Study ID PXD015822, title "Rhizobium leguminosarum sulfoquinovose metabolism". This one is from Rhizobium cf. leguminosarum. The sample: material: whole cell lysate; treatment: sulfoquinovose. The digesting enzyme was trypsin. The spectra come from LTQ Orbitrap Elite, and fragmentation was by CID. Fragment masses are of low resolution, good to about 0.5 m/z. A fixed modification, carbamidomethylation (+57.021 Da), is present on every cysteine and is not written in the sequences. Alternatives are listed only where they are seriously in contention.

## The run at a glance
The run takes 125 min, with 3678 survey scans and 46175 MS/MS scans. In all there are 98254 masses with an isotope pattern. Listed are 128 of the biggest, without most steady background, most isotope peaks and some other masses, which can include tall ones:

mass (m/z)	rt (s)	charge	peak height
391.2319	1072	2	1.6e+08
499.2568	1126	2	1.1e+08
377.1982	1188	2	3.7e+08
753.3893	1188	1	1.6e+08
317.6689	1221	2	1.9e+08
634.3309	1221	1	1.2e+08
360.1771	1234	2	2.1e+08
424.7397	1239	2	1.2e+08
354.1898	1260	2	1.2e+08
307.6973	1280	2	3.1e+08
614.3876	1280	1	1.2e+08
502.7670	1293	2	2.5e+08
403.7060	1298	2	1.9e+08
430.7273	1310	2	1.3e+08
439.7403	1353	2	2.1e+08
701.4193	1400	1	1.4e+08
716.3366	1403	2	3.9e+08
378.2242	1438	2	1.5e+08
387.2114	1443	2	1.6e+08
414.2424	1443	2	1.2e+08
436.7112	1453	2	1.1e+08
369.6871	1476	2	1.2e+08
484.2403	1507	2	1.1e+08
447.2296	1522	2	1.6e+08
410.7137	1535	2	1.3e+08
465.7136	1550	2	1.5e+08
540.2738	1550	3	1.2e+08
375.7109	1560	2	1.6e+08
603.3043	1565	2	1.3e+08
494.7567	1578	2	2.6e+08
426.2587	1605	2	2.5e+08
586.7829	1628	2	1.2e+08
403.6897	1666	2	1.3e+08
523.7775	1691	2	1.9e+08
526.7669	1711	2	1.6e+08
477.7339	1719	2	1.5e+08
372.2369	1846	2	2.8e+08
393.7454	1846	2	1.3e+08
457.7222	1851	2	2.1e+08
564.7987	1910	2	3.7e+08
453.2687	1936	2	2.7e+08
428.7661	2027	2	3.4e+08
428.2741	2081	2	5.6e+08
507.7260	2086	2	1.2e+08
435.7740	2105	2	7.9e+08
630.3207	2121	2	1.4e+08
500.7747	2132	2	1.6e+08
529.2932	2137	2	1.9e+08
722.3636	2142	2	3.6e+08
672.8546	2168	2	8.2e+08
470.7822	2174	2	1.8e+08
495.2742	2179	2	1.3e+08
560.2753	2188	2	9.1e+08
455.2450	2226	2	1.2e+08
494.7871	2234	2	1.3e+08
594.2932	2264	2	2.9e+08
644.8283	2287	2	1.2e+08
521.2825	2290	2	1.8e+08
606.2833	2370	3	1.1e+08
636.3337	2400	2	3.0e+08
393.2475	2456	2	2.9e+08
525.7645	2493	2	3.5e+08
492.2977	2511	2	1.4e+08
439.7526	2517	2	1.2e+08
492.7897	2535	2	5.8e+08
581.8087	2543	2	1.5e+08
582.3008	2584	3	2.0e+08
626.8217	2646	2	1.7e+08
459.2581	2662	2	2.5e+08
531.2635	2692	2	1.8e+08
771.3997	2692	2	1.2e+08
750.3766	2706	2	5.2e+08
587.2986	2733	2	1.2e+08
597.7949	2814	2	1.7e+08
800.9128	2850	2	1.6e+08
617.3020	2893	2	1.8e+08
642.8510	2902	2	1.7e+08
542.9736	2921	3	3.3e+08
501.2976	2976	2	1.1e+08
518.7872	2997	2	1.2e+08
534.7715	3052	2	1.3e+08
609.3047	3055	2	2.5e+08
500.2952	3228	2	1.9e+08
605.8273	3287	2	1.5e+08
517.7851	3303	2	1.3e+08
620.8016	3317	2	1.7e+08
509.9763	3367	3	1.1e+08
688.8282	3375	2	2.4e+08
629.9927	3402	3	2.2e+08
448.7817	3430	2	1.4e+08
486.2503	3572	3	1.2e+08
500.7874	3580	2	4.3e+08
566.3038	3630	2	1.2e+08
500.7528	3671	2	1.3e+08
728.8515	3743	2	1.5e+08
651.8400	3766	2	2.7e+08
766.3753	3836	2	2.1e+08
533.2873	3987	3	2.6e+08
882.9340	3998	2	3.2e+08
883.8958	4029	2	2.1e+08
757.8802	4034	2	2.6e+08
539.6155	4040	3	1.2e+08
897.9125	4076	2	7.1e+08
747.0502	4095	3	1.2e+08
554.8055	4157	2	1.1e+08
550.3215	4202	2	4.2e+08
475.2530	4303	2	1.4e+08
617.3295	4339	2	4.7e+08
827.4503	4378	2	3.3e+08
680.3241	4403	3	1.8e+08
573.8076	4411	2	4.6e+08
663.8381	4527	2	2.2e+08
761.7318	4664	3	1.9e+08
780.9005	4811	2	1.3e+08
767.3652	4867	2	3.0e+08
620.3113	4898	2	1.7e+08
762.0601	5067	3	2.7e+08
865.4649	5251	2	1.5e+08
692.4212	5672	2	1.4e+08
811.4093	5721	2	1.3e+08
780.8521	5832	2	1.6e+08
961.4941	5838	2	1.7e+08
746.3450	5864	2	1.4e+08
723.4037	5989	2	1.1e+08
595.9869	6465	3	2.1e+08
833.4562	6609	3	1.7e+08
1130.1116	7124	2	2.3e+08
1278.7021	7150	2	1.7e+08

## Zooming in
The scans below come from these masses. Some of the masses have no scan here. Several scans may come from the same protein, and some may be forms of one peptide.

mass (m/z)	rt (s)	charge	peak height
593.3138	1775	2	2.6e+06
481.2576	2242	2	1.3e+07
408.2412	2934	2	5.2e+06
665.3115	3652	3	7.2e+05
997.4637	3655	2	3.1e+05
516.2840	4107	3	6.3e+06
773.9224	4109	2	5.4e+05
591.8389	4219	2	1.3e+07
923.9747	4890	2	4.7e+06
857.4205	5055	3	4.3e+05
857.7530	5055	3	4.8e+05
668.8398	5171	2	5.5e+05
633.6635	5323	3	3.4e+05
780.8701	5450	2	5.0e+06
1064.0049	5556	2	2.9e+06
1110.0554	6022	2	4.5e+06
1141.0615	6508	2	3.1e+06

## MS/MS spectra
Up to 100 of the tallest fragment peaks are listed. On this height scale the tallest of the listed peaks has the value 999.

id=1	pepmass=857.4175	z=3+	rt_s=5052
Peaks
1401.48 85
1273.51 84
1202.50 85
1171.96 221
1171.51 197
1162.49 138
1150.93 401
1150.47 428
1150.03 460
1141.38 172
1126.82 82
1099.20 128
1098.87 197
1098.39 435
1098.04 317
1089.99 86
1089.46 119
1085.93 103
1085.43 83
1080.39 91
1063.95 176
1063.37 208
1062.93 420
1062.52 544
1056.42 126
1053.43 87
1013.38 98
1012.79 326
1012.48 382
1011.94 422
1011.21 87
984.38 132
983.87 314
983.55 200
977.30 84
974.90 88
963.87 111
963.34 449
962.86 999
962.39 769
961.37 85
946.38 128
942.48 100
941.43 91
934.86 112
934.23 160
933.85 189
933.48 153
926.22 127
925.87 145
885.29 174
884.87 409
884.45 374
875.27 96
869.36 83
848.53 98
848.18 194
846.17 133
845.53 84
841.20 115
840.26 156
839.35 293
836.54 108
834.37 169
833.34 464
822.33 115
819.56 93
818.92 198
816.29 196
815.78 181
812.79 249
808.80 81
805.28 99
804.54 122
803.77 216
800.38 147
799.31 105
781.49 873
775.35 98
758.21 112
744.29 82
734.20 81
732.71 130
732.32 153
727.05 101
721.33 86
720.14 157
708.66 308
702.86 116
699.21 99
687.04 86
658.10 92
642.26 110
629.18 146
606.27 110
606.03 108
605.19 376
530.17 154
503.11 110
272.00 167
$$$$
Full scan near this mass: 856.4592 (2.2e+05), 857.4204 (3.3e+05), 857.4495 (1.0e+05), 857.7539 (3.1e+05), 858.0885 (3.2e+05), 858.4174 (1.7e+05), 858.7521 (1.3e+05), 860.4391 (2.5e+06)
Call: DLFATVGVHTQACSHILDGFEPR, firm, 99%
Protein: Glutamyl-tRNA(Gln) amidotransferase subunit A (gatA, B5ZMJ0, Rhizobium leguminosarum)
Ions assigned:
962.86	y17++
781.49	y21+++
1062.52	y19++
833.34	y7
1150.03	b21++
1098.39	y20++
1011.94	y18++ or b19++
884.87	y15++
605.19	y5
983.87	b18++
708.66	y19+++
812.79	b15++
1171.51	y21++
933.85	y16++
815.78	y14++
834.37	y7 iso1
272.00	y2
720.14	y6
530.17	b5-H2O or y4-H2O
629.18	b6-H2O
925.87	b17++
946.38	y8
606.03	y5 iso1
721.33	y6 iso1
1401.48	y12
869.36	b16++
1085.43	b20++
744.29	b14++

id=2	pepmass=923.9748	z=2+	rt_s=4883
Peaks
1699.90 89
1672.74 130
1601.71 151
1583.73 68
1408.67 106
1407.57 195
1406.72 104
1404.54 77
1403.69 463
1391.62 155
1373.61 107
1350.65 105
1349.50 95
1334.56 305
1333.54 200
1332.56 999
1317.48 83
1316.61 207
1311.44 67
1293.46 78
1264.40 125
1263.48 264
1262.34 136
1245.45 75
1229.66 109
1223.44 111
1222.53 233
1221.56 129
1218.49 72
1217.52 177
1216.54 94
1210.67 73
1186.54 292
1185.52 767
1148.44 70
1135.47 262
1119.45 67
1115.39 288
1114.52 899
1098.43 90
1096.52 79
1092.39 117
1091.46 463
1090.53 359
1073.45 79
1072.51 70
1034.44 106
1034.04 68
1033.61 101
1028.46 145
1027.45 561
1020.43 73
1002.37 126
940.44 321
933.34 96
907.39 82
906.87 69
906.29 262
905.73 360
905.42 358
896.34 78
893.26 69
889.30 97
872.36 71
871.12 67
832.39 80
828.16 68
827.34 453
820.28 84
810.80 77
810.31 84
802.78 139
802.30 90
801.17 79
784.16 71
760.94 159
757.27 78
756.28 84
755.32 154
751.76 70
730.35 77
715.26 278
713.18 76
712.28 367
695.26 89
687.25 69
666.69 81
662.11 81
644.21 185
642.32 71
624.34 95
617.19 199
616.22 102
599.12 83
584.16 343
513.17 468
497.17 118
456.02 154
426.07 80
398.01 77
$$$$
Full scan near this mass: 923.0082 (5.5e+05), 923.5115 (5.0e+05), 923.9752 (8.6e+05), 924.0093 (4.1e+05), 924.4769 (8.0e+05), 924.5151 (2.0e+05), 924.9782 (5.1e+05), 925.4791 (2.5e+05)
Call: WGTVAFASSLDQAGPIAR, firm, 98%
Protein: Glutamyl-tRNA(Gln) amidotransferase subunit A (gatA, B5ZMJ0, Rhizobium leguminosarum)
Ions assigned:
1332.56	y13
1114.52	y11
1185.52	y12
1027.45	y10
513.17	y5
1403.69	y14
827.34	y8
712.28	y7
584.16	y6
940.44	y9
1334.56	b13
1186.54	y12 iso1
1115.39	y11 iso1
715.26	b7-H2O
1263.48	b12
1135.47	b11
1316.61	b13-H2O
1333.54	y13 iso1
644.21	b6-H2O
1391.62	b14
1601.71	b16
1028.46	y10 iso1
1672.74	b17
1002.37	b10-H2O
1264.40	b12 iso1
497.17	b5-H2O
1373.61	b14-H2O
889.30	b9-H2O
802.30	b8-H2O
695.26	y7-NH3
810.31	y8-NH3
820.28	b8
666.69	y13++
662.11	b6
426.07	b4-H2O
1096.52	y11-H2O
1404.54	y14 iso1
713.18	y7 iso1
1245.45	b12-H2O
1020.43	b10
751.76	y15++
1583.73	b16-H2O
828.16	y8 iso1

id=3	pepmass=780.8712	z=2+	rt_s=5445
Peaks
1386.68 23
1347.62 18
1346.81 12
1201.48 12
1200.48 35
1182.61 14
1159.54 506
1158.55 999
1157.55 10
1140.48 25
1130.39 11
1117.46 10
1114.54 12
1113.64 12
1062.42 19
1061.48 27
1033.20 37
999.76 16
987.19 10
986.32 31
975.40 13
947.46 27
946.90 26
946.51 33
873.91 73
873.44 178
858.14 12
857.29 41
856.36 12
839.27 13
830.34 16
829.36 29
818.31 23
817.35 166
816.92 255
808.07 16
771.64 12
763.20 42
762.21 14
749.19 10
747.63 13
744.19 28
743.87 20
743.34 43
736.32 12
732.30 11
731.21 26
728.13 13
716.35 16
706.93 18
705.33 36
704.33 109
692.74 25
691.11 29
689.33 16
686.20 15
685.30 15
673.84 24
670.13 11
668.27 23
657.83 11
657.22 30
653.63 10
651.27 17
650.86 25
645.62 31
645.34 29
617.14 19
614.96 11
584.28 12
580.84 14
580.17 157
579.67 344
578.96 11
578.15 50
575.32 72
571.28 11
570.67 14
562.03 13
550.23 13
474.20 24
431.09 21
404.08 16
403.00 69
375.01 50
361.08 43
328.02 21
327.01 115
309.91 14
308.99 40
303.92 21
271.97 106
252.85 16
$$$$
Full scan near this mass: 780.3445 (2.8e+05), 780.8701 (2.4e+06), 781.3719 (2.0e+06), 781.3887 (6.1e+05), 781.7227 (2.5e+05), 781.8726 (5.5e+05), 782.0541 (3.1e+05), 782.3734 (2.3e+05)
Call: VDGMPDEIETLWR, firm, 99%
Protein: a variant or close relative of Glutamyl-tRNA(Gln) amidotransferase subunit A (gatA, B5ZMJ0, Rhizobium leguminosarum)
Ions assigned:
1158.55	y9
1159.54	y9 iso1
579.67	y9++
817.35	y6
704.33	y5
271.97	b3
575.32	y4
403.00	b4
375.01	a4
361.08	y2
857.29	b8
705.33	y5 iso1
1200.48	b11
946.51	y7
986.32	b9
829.36	a8
645.34	y10++
744.19	b7
1061.48	y8
731.21	y12++
1140.48	y9-H2O
673.84	y11++
474.20	y3
818.31	y6 iso1
1386.68	b12
1062.42	y8 iso1
404.08	b4 iso1
1201.48	b11 iso1
858.14	b8 iso1
987.19	b9 iso1

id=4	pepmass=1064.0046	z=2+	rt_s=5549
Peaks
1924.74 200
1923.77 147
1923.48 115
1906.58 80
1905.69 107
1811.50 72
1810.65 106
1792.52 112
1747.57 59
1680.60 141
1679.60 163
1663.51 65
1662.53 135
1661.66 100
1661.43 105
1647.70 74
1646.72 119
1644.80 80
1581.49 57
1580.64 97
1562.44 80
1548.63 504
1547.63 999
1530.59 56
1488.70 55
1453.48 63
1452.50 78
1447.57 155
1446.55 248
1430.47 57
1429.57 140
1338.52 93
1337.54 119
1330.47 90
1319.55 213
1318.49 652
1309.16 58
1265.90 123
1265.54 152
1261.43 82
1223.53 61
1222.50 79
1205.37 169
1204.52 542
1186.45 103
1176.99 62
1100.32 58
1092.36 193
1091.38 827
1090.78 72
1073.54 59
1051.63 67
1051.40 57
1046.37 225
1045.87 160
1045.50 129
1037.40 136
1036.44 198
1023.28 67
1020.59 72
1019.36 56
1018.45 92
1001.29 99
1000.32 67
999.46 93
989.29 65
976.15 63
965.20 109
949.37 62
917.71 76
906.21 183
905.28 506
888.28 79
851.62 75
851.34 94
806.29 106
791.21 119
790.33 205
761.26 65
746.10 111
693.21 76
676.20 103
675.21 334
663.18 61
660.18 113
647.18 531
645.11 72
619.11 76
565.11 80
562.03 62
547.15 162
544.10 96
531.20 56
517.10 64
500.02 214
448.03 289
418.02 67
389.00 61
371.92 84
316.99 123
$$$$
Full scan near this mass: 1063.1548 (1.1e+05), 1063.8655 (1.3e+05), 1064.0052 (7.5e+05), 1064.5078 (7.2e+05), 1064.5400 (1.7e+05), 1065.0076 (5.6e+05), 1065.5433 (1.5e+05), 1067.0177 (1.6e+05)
Call: YESTVTQNLWDDGAVMLGK, firm, 99%
Protein: Glutamyl-tRNA(Gln) amidotransferase subunit A (gatA, B5ZMJ0, Rhizobium leguminosarum)
Ions assigned:
1547.63	y14
1091.38	y10
1318.49	y12
1204.52	y11
905.28	y9
1548.63	y14 iso1
675.21	y7
448.03	y4
1446.55	y13
1319.55	y12 iso1
790.33	y8
1924.74	b17 iso1
1036.44	b9
1092.36	y10 iso1
1679.60	b15
547.15	y5
1447.57	y13 iso1
1923.77	b17
1680.60	b15 iso1
1429.57	y13-NH3
1037.40	b9 iso1
1662.53	b15-NH3
316.99	y3
1646.72	y15
1337.54	b11
660.18	y12++
1905.69	b17-H2O
1810.65	b16
1186.45	y11-H2O
676.20	y7 iso1
1661.66	b15-H2O
1580.64	b14
1338.52	b11 iso1
1562.44	b14-H2O
1906.58	b17-H2O iso1
888.28	y9-NH3
1222.50	b10
1452.50	b12
1647.70	y15 iso1
1811.50	b16 iso1
1663.51	b15-NH3 iso1
1453.48	b12 iso1
562.03	b5-H2O
1223.53	b10 iso1
663.18	b6-H2O
1430.47	y13-NH3 iso1
1581.49	b14 iso1
1530.59	y14-NH3

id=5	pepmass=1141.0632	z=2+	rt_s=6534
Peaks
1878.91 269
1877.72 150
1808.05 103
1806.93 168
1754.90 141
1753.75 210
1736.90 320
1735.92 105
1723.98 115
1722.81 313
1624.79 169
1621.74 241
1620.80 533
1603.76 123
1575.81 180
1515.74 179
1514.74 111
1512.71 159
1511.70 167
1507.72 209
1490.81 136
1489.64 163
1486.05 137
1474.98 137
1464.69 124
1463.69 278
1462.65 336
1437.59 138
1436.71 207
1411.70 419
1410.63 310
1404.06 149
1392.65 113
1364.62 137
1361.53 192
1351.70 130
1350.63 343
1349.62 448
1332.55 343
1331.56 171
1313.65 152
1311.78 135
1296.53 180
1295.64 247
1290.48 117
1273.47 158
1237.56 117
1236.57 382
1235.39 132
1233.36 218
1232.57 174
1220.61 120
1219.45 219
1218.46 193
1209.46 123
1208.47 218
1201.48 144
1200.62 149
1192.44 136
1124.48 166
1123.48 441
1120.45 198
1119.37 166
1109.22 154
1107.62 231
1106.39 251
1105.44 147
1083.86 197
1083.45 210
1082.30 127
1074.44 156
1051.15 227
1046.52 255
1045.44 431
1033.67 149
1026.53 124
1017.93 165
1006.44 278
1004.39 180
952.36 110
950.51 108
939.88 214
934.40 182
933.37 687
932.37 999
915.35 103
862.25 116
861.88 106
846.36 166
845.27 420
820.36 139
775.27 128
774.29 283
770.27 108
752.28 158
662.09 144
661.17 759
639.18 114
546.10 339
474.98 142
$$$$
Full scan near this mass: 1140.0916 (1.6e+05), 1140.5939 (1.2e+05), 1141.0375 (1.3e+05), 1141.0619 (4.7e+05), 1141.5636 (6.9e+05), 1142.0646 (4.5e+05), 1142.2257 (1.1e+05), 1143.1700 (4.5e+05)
Call: EITAIELTDSYISAIDAANDR, firm, 99%
Protein: a variant or close relative of Glutamyl-tRNA(Gln) amidotransferase subunit A (gatA, B5ZMJ0, Rhizobium leguminosarum)
Ions assigned:
932.37	y9
661.17	y6
933.37	y9 iso1
1620.80	b15
1349.62	b12
1045.44	y10
845.27	y8
1236.57	b11
1350.63	b12 iso1
546.10	y5
1410.63	y13
774.29	y7
1046.52	y10 iso1
1295.64	y12
1621.74	b15 iso1
1208.47	y11
1753.75	y16
1507.72	b14
1436.71	b13
1218.46	b11-H2O
1296.53	y12 iso1
1331.56	b12-H2O
1624.79	y15
1806.93	b17
1511.70	y14
846.36	y8 iso1
1489.64	b14-H2O
1512.71	y14 iso1
752.28	b7-H2O
662.09	y6 iso1
1754.90	y16 iso1
1437.59	b13 iso1
1490.81	b14-H2O iso1
775.27	y7 iso1
1209.46	y11 iso1
1237.56	b11 iso1
770.27	b7
915.35	y9-NH3
1808.05	b17 iso1

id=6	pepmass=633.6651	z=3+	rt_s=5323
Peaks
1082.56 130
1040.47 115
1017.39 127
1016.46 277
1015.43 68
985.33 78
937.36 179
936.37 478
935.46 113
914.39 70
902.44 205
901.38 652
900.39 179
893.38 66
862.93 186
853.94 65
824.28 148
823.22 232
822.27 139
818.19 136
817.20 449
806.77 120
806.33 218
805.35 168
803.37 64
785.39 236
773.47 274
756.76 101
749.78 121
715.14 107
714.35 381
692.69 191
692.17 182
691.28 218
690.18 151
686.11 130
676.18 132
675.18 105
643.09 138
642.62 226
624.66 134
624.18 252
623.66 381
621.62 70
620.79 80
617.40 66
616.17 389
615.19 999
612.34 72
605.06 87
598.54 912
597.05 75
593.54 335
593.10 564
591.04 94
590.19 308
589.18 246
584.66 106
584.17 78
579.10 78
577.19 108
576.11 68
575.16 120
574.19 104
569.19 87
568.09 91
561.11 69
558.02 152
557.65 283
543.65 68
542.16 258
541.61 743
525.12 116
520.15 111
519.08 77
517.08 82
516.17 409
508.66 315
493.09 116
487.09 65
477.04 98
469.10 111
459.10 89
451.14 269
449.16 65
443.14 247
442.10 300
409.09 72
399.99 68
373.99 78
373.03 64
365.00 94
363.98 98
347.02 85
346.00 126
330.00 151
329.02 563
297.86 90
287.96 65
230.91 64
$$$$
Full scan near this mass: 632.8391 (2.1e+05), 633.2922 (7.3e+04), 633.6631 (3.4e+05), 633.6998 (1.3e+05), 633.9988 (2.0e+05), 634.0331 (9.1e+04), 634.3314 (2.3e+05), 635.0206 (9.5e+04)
Call: VHFSSQMPAEAVVDLLR, firm, 99%
Protein: Methyltransferase (A4U53_07655, A0A179BBZ6, Rhizobium leguminosarum)
Ions assigned:
615.19	y5
541.61	y10++
593.10	b11++
817.20	b7
516.17	y4
616.17	y5 iso1
714.35	y6
557.65	b10++
785.39	y7
642.62	b12++
806.33	b15++
692.69	b13++
862.93	b16++
900.39	y16++
818.19	b7 iso1
686.11	b6
1082.56	y10
493.09	b9++ or y9++
517.08	y4 iso1
985.33	b9
584.17	b11-H2O++
409.09	b7++
853.94	b16-H2O++
287.96	y2

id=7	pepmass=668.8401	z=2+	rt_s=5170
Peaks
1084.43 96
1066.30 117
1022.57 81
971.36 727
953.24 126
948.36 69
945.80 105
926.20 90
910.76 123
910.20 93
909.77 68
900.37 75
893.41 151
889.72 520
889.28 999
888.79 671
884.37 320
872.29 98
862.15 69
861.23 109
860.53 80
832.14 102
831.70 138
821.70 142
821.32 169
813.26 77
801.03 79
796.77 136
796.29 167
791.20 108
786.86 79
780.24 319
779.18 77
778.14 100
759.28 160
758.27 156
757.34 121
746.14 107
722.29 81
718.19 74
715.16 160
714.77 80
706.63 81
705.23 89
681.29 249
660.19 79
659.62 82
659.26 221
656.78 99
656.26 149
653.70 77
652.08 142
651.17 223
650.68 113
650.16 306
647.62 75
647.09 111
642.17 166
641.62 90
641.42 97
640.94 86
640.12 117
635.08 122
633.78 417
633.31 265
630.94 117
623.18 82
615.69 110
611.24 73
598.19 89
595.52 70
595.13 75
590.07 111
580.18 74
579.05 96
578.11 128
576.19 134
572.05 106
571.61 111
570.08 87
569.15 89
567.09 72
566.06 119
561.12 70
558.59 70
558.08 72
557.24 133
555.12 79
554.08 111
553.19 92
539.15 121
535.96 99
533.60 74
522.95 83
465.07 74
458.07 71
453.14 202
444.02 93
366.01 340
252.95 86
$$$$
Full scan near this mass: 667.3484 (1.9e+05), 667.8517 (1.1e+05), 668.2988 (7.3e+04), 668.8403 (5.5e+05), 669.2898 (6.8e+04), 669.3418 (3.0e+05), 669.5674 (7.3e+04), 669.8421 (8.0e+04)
Call: DAGAEIVDISLPH, firm, 99%
Protein: Glutamyl-tRNA(Gln) amidotransferase subunit A (gatA, B5ZMJ0, Rhizobium leguminosarum)
Ions assigned:
971.36	b10
366.01	y3
884.37	b9
780.24	y7
681.29	y6
453.14	y4
893.41	y8
656.26	b7
557.24	b6
539.15	b6-H2O
1084.43	b11
444.02	b5
252.95	y2
1022.57	y9
611.24	y12++

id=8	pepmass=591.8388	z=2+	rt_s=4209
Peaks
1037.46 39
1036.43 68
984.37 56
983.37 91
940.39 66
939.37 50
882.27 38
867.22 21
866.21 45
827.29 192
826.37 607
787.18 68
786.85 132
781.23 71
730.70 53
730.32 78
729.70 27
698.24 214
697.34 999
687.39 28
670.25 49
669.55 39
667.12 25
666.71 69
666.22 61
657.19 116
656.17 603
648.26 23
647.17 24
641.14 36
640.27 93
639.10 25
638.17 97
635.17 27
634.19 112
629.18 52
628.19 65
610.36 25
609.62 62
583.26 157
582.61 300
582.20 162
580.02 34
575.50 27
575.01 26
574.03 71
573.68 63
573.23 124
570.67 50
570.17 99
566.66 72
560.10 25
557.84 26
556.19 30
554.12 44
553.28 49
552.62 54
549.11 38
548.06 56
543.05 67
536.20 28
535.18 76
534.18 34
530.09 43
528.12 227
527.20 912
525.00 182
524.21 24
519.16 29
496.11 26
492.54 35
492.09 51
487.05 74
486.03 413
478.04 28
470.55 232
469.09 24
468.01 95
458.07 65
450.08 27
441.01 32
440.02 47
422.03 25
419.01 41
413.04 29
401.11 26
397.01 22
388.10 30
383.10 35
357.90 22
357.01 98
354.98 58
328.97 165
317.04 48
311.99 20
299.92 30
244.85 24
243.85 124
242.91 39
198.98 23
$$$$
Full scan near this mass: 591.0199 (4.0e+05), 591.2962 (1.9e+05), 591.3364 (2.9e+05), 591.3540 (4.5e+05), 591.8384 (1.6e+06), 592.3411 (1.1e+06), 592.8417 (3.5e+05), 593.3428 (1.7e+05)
Call: AGDLEGIPLGIK, firm, 99%
Protein: Glutamyl-tRNA(Gln) amidotransferase subunit A (gatA, B5ZMJ0, Rhizobium leguminosarum)
Ions assigned:
697.34	y7
527.20	y5
826.37	y8
656.17	b7
486.03	b5
582.61	precursor-H2O++
528.12	y5 iso1
698.24	y7 iso1
827.29	y8 iso1
525.00	b6-H2O
328.97	a4
243.85	b3
657.19	b7 iso1
357.01	b4
638.17	b7-H2O
468.01	b5-H2O
640.27	y6
487.05	b5 iso1
543.05	b6
458.07	a5
939.37	y9
317.04	y3
641.14	y6 iso1
639.10	b7-H2O iso1
469.09	b5-H2O iso1
357.90	b4 iso1

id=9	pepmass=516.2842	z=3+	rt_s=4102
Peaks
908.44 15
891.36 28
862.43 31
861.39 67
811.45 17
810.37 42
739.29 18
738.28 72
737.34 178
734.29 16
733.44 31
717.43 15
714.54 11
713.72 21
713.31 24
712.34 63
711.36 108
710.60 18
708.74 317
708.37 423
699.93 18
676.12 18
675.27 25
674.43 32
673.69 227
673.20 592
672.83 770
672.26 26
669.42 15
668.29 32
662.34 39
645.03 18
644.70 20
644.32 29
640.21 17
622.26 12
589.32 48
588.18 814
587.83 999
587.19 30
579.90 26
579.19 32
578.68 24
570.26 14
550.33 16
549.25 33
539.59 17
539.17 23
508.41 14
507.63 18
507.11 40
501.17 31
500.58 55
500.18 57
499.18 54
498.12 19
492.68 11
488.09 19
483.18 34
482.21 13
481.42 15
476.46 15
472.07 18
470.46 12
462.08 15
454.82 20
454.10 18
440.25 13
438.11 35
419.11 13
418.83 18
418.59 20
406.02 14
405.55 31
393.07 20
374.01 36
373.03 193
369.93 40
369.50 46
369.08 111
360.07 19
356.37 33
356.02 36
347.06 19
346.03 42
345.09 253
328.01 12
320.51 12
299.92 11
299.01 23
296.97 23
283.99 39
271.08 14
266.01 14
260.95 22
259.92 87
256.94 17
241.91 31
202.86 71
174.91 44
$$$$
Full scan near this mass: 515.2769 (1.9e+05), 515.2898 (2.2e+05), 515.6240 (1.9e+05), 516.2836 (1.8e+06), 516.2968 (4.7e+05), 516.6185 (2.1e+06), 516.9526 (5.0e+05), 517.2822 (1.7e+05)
Call: MAGLPGIAVPAGLDHK, firm, 99%
Protein: a variant or close relative of Glutamyl-tRNA(Gln) amidotransferase subunit A (gatA, B5ZMJ0, Rhizobium leguminosarum)
Ions assigned:
587.83	y12++
672.83	y14++
708.37	y15++
345.09	a4
373.03	b4
737.34	y7
369.08	y7++
711.36	b8
259.92	b3
738.28	y7 iso1
202.86	b2
712.34	b8 iso1
810.37	b9
283.99	y2
374.01	b4 iso1
644.32	y13++
539.17	y11++
418.59	y8++
811.45	b9 iso1

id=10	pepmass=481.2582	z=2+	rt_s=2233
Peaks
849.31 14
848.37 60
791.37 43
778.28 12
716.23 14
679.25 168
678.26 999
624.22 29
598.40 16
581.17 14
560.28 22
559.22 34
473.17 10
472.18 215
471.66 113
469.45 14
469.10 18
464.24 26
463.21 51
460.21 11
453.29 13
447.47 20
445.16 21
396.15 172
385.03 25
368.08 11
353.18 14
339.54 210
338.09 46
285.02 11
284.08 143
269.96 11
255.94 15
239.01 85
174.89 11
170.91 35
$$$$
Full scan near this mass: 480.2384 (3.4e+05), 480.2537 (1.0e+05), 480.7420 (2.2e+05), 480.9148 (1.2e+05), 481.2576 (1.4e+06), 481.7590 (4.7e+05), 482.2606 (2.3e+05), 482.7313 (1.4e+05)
Call: IGIPNEYR, firm, 99%
Protein: a variant or close relative of Glutamyl-tRNA(Gln) amidotransferase subunit A (gatA, B5ZMJ0, Rhizobium leguminosarum)
Ions assigned:
678.26	y5
472.18	precursor-H2O++
339.54	y5++
396.15	y6++
679.25	y5 iso1
284.08	b3
848.37	y7
338.09	y2
791.37	y6
170.91	b2
624.22	b6
849.31	y7 iso1

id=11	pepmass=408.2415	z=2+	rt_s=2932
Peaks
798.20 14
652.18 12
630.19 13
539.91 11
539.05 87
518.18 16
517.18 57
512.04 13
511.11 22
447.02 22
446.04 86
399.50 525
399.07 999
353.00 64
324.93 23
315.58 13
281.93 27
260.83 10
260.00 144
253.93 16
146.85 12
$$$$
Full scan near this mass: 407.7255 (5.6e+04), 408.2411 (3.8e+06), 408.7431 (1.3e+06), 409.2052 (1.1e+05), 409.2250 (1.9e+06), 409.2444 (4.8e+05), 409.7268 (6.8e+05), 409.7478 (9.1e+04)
Call: QGIAWLK, firm, 99%
Protein: Glutamyl-tRNA(Gln) amidotransferase subunit A (gatA, B5ZMJ0, Rhizobium leguminosarum)
Ions assigned:
399.07	precursor-H2O++
260.00	y2
539.05	b5-NH3
446.04	y3
353.00	b4-NH3
517.18	y4
281.93	b3-NH3
447.02	y3 iso1
518.18	y4 iso1
652.18	b6-NH3
539.91	b5-NH3 iso1

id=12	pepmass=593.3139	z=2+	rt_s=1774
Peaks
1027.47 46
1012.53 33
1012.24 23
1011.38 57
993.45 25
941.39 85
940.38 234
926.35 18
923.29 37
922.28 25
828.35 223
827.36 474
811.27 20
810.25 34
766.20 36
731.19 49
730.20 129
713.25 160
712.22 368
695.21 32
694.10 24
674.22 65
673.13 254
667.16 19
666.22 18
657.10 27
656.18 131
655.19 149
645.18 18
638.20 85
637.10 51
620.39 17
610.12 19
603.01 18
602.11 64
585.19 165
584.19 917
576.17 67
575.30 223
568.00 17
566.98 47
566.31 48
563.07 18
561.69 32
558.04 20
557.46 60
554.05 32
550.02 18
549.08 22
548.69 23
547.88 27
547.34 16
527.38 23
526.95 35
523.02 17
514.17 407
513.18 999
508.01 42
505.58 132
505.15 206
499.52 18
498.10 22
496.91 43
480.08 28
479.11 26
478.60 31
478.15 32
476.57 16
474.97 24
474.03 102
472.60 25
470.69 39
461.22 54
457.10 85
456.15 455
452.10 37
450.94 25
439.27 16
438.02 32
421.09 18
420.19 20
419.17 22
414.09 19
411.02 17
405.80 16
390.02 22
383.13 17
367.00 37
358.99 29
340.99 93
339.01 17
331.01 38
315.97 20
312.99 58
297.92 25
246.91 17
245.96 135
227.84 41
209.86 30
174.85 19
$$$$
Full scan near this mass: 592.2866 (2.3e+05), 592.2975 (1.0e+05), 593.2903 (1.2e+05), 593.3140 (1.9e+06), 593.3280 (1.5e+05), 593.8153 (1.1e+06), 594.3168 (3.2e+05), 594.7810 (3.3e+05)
Relative to scan 2, this peptide measures about 661.32 Da lighter. Shared peaks include that scan's y5, y7, y8 and y10. Moved by the same mass: that scan's b11 to 474.03 (b5 here), b12 to 602.11 (b6 here), b13 to 673.13 (b7 here), b14 to 730.20 (b8 here), b17 to 1011.38 (b11 here).
Call: ASSLDQAGPIAR, firm, 99%
Protein: Glutamyl-tRNA(Gln) amidotransferase subunit A (gatA, B5ZMJ0, Rhizobium leguminosarum)
Ions assigned:
513.18	y5
827.36	y8
456.15	y4
514.17	y5 iso1
712.22	y7
673.13	b7
940.38	y9 or b10
828.35	y8 iso1
505.15	y10-H2O++
713.25	y7 iso1
655.19	b7-H2O
245.96	b3 or y2
730.20	b8
474.03	b5
340.99	b4-H2O
457.10	y4 iso1
674.22	b7 iso1
602.11	b6
1011.38	b11
731.19	b8 iso1
1027.47	y10
331.01	a4
695.21	y7-NH3
993.45	b11-H2O
474.97	b5 iso1
1012.24	b11 iso1
603.01	b6 iso1

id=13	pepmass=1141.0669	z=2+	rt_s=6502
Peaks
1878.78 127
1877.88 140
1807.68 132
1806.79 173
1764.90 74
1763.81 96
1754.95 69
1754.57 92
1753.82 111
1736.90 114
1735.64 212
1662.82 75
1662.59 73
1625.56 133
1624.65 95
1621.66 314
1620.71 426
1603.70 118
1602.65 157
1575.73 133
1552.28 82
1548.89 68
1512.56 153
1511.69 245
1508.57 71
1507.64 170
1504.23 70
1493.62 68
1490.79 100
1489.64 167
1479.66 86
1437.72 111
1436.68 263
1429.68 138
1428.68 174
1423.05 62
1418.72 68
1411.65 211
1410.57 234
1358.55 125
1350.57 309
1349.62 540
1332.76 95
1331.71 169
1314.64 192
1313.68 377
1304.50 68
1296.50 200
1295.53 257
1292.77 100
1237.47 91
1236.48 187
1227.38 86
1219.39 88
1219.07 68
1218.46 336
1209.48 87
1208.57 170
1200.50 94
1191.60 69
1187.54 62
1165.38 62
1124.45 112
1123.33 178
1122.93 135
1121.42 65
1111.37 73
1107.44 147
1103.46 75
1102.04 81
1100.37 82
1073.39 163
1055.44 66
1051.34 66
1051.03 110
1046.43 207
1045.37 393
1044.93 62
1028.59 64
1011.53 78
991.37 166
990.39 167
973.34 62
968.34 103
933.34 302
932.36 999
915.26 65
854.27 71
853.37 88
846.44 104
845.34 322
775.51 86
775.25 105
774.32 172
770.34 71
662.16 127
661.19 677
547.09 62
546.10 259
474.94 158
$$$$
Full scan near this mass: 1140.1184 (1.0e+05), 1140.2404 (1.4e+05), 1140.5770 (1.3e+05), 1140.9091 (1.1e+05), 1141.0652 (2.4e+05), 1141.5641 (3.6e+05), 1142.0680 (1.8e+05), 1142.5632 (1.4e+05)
Same precursor as scan 5. Recurring here: that scan's y9, y10, y11, y12, y13, y14, y15 and y16.
Call: EITAIELTDSYISAIDAANDR, firm, 99%
Protein: a variant or close relative of Glutamyl-tRNA(Gln) amidotransferase subunit A (gatA, B5ZMJ0, Rhizobium leguminosarum)
Ions assigned:
932.36	y9
661.19	y6
1349.62	b12
1620.71	b15
1045.37	y10
1218.46	b11-H2O
845.34	y8
1621.66	b15 iso1
1350.57	b12 iso1
933.34	y9 iso1
1436.68	b13
546.10	y5
1295.53	y12
1511.69	y14
1410.57	y13
1735.64	b16 or y16-H2O
1411.65	y13 iso1
1046.43	y10 iso1
1296.50	y12 iso1
1236.48	b11
1806.79	b17
774.32	y7
1507.64	b14
1208.57	y11
1489.64	b14-H2O
1073.39	b10
1602.65	b15-H2O
1512.56	y14 iso1
1877.88	b18
1807.68	b17 iso1
1878.78	b18 iso1
662.16	y6 iso1
1603.70	b15-H2O iso1
1437.72	b13 iso1
1753.82	y16
775.25	y7 iso1
846.44	y8 iso1
968.34	b9-H2O
1490.79	b14-H2O iso1
1624.65	y15
1237.47	b11 iso1
853.37	b8-H2O
1209.48	y11 iso1
1479.66	a14
1508.57	b14 iso1
770.34	b7
1191.60	y11-NH3
1493.62	y14-H2O
1418.72	b13-H2O
1055.44	b10-H2O
915.26	y9-NH3
547.09	y5 iso1

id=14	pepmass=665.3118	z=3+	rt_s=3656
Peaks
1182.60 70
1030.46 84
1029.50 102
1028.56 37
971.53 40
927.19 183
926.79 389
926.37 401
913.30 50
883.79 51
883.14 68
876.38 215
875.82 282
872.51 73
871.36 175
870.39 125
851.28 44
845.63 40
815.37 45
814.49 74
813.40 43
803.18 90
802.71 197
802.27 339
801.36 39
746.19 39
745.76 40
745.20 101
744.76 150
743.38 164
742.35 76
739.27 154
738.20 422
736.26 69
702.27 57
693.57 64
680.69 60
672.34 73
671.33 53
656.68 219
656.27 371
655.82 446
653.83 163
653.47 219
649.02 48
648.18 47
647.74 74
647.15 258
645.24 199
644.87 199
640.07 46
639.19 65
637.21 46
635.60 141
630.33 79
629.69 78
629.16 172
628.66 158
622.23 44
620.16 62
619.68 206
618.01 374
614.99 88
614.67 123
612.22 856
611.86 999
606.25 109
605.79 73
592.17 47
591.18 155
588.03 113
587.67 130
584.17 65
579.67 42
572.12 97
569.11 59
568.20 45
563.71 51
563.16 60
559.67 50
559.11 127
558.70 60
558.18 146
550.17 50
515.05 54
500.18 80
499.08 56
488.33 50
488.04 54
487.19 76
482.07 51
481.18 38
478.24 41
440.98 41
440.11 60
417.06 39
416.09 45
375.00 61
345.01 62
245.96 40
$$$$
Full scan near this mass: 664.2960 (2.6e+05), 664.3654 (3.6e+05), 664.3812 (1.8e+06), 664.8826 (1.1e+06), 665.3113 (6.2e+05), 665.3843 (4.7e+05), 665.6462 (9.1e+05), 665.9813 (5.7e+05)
Call: AATFDQSVGHEIFSEAER, firm, 99%
Protein: Methyltransferase (A4U53_07655, A0A179BBZ6, Rhizobium leguminosarum)
Ions assigned:
738.20	y6
926.37	y16++
618.01	y16+++
802.27	y14++
875.82	y15++
591.18	y5
739.27	y6 iso1
744.76	y13++
587.67	y10++
606.25	a6
572.12	b11++
592.17	y5 iso1
851.28	y7

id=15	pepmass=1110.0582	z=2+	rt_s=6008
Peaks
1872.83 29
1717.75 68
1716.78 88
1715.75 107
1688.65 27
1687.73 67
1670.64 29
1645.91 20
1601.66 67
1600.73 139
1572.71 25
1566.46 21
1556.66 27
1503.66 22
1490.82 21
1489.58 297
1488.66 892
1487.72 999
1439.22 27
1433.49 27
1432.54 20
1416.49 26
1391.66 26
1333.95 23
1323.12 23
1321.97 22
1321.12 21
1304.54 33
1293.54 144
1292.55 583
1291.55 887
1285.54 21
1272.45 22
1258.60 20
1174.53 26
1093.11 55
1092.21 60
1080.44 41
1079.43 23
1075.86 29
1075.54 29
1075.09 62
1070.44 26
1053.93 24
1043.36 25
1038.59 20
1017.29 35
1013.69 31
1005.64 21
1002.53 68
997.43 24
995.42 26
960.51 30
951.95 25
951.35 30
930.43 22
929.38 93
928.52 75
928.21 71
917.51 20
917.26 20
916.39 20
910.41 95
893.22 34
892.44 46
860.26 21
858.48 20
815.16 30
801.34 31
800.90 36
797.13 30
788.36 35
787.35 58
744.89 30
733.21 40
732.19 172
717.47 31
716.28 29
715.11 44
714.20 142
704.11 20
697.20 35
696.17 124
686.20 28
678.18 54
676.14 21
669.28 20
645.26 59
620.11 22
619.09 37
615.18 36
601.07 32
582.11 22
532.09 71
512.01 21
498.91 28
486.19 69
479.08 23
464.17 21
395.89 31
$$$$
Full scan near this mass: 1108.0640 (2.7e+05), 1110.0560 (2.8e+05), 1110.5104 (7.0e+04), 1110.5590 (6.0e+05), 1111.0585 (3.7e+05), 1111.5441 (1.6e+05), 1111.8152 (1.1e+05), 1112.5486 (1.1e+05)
Call: DTTSVDLPVPDYEAALGQSLK, tentative, 50%; alternatively DTTSVDLPVPDYEAAIGQSLK, tentative, 50%
The sequence fits with Ile and with Leu.
Protein: Glutamyl-tRNA(Gln) amidotransferase subunit A (gatA, B5ZMJ0, Rhizobium leguminosarum)
Ions assigned under the best match:
1487.72	y14
1488.66	y14 iso1
1291.55	y12
1292.55	y12 iso1
732.19	b7
714.20	b7-H2O
1600.73	y15
696.17	y13++
1715.75	y16
910.41	b9-H2O
1716.78	y16 iso1
532.09	y5
486.19	b5-H2O
1687.73	b16
1601.66	y15 iso1
645.26	y6
787.35	y8
715.11	b7-H2O iso1
733.21	b7 iso1
619.09	b6
788.36	y8 iso1
601.07	b6-H2O
951.35	y18++
716.28	y7
1872.83	b18
1688.65	b16 iso1
1556.66	b15-H2O
997.43	a10
1079.43	y10
1503.66	b14
1285.54	b12-H2O
1432.54	b13
916.39	y9
704.11	a7

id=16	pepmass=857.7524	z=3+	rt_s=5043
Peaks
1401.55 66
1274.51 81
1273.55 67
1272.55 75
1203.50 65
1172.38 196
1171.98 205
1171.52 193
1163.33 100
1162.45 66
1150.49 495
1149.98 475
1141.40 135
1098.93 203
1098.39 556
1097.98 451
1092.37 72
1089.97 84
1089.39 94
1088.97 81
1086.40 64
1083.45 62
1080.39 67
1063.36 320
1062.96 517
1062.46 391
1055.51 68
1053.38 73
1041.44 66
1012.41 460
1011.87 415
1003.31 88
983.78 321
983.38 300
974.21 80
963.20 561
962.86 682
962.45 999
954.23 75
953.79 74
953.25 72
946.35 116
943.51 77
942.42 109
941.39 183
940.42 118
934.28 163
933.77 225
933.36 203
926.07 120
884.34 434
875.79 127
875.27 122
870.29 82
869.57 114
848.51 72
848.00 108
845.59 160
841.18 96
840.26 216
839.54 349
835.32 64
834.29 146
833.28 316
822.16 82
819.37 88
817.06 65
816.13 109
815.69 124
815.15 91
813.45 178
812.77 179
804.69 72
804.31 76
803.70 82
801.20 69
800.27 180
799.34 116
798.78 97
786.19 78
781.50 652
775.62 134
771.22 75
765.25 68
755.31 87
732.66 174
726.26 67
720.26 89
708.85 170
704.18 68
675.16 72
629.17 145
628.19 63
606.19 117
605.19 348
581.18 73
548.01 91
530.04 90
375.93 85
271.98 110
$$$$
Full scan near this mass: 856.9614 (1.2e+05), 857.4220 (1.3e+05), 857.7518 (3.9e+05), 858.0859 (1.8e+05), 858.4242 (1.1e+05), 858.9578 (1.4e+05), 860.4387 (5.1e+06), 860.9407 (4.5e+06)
Call: DLFATVGVHTQACSHILDGFEPR with an M+1 precursor, firm, 99%
Protein: Glutamyl-tRNA(Gln) amidotransferase subunit A (gatA, B5ZMJ0, Rhizobium leguminosarum)
Ions assigned:
962.45	y17++
781.50	y21+++
1098.39	y20++
1062.96	y19++
1150.49	b21++
884.34	y15++
1011.87	y18++ or b19++
605.19	y5
983.78	b18++
833.28	y7
1171.98	y21++
812.77	b15++
732.66	y20+++
708.85	y19+++
834.29	y7 iso1
926.07	b17++
940.42	b9
606.19	y5 iso1
946.35	y8
869.57	b16++
271.98	y2
816.13	y14++
720.26	y6
819.37	y22+++
704.18	b7
765.25	y13++
1041.44	b10
1401.55	y12
1083.45	y9

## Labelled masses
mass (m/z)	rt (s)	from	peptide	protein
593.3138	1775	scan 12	ASSLDQAGPIAR	gatA
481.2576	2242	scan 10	IGIPNEYR	a variant or close relative of gatA
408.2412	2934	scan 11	QGIAWLK	gatA
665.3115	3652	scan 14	AATFDQSVGHEIFSEAER	Methyltransferase (A0A179BBZ6)
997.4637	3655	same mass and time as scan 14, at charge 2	AATFDQSVGHEIFSEAER	Methyltransferase (A0A179BBZ6)
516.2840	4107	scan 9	MAGLPGIAVPAGLDHK	a variant or close relative of gatA
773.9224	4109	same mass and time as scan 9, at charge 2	MAGLPGIAVPAGLDHK	a variant or close relative of gatA
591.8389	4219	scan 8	AGDLEGIPLGIK	gatA
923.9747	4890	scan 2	WGTVAFASSLDQAGPIAR	gatA
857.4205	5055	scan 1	DLFATVGVHTQACSHILDGFEPR	gatA
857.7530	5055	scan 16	DLFATVGVHTQACSHILDGFEPR with an M+1 precursor	gatA
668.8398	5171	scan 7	DAGAEIVDISLPH	gatA
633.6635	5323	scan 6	VHFSSQMPAEAVVDLLR	Methyltransferase (A0A179BBZ6)
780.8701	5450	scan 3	VDGMPDEIETLWR	a variant or close relative of gatA
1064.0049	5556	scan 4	YESTVTQNLWDDGAVMLGK	gatA
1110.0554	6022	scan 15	DTTSVDLPVPDYEAALGQSLK (I or L uncertain)	gatA
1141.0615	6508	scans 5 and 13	EITAIELTDSYISAIDAANDR	a variant or close relative of gatA

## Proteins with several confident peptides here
- Scans 1, 2, 3, 4, 5, 7, 8, 9, 10, 11, 12, 13, 15 and 16: 12 peptides of Glutamyl-tRNA(Gln) amidotransferase subunit A (gatA, B5ZMJ0, Rhizobium leguminosarum) or of its close relatives.
- Scans 6 and 14: 2 peptides of Methyltransferase (A4U53_07655, A0A179BBZ6, Rhizobium leguminosarum). These scans cover residues 22-39 and 199-215 of its 261 residues.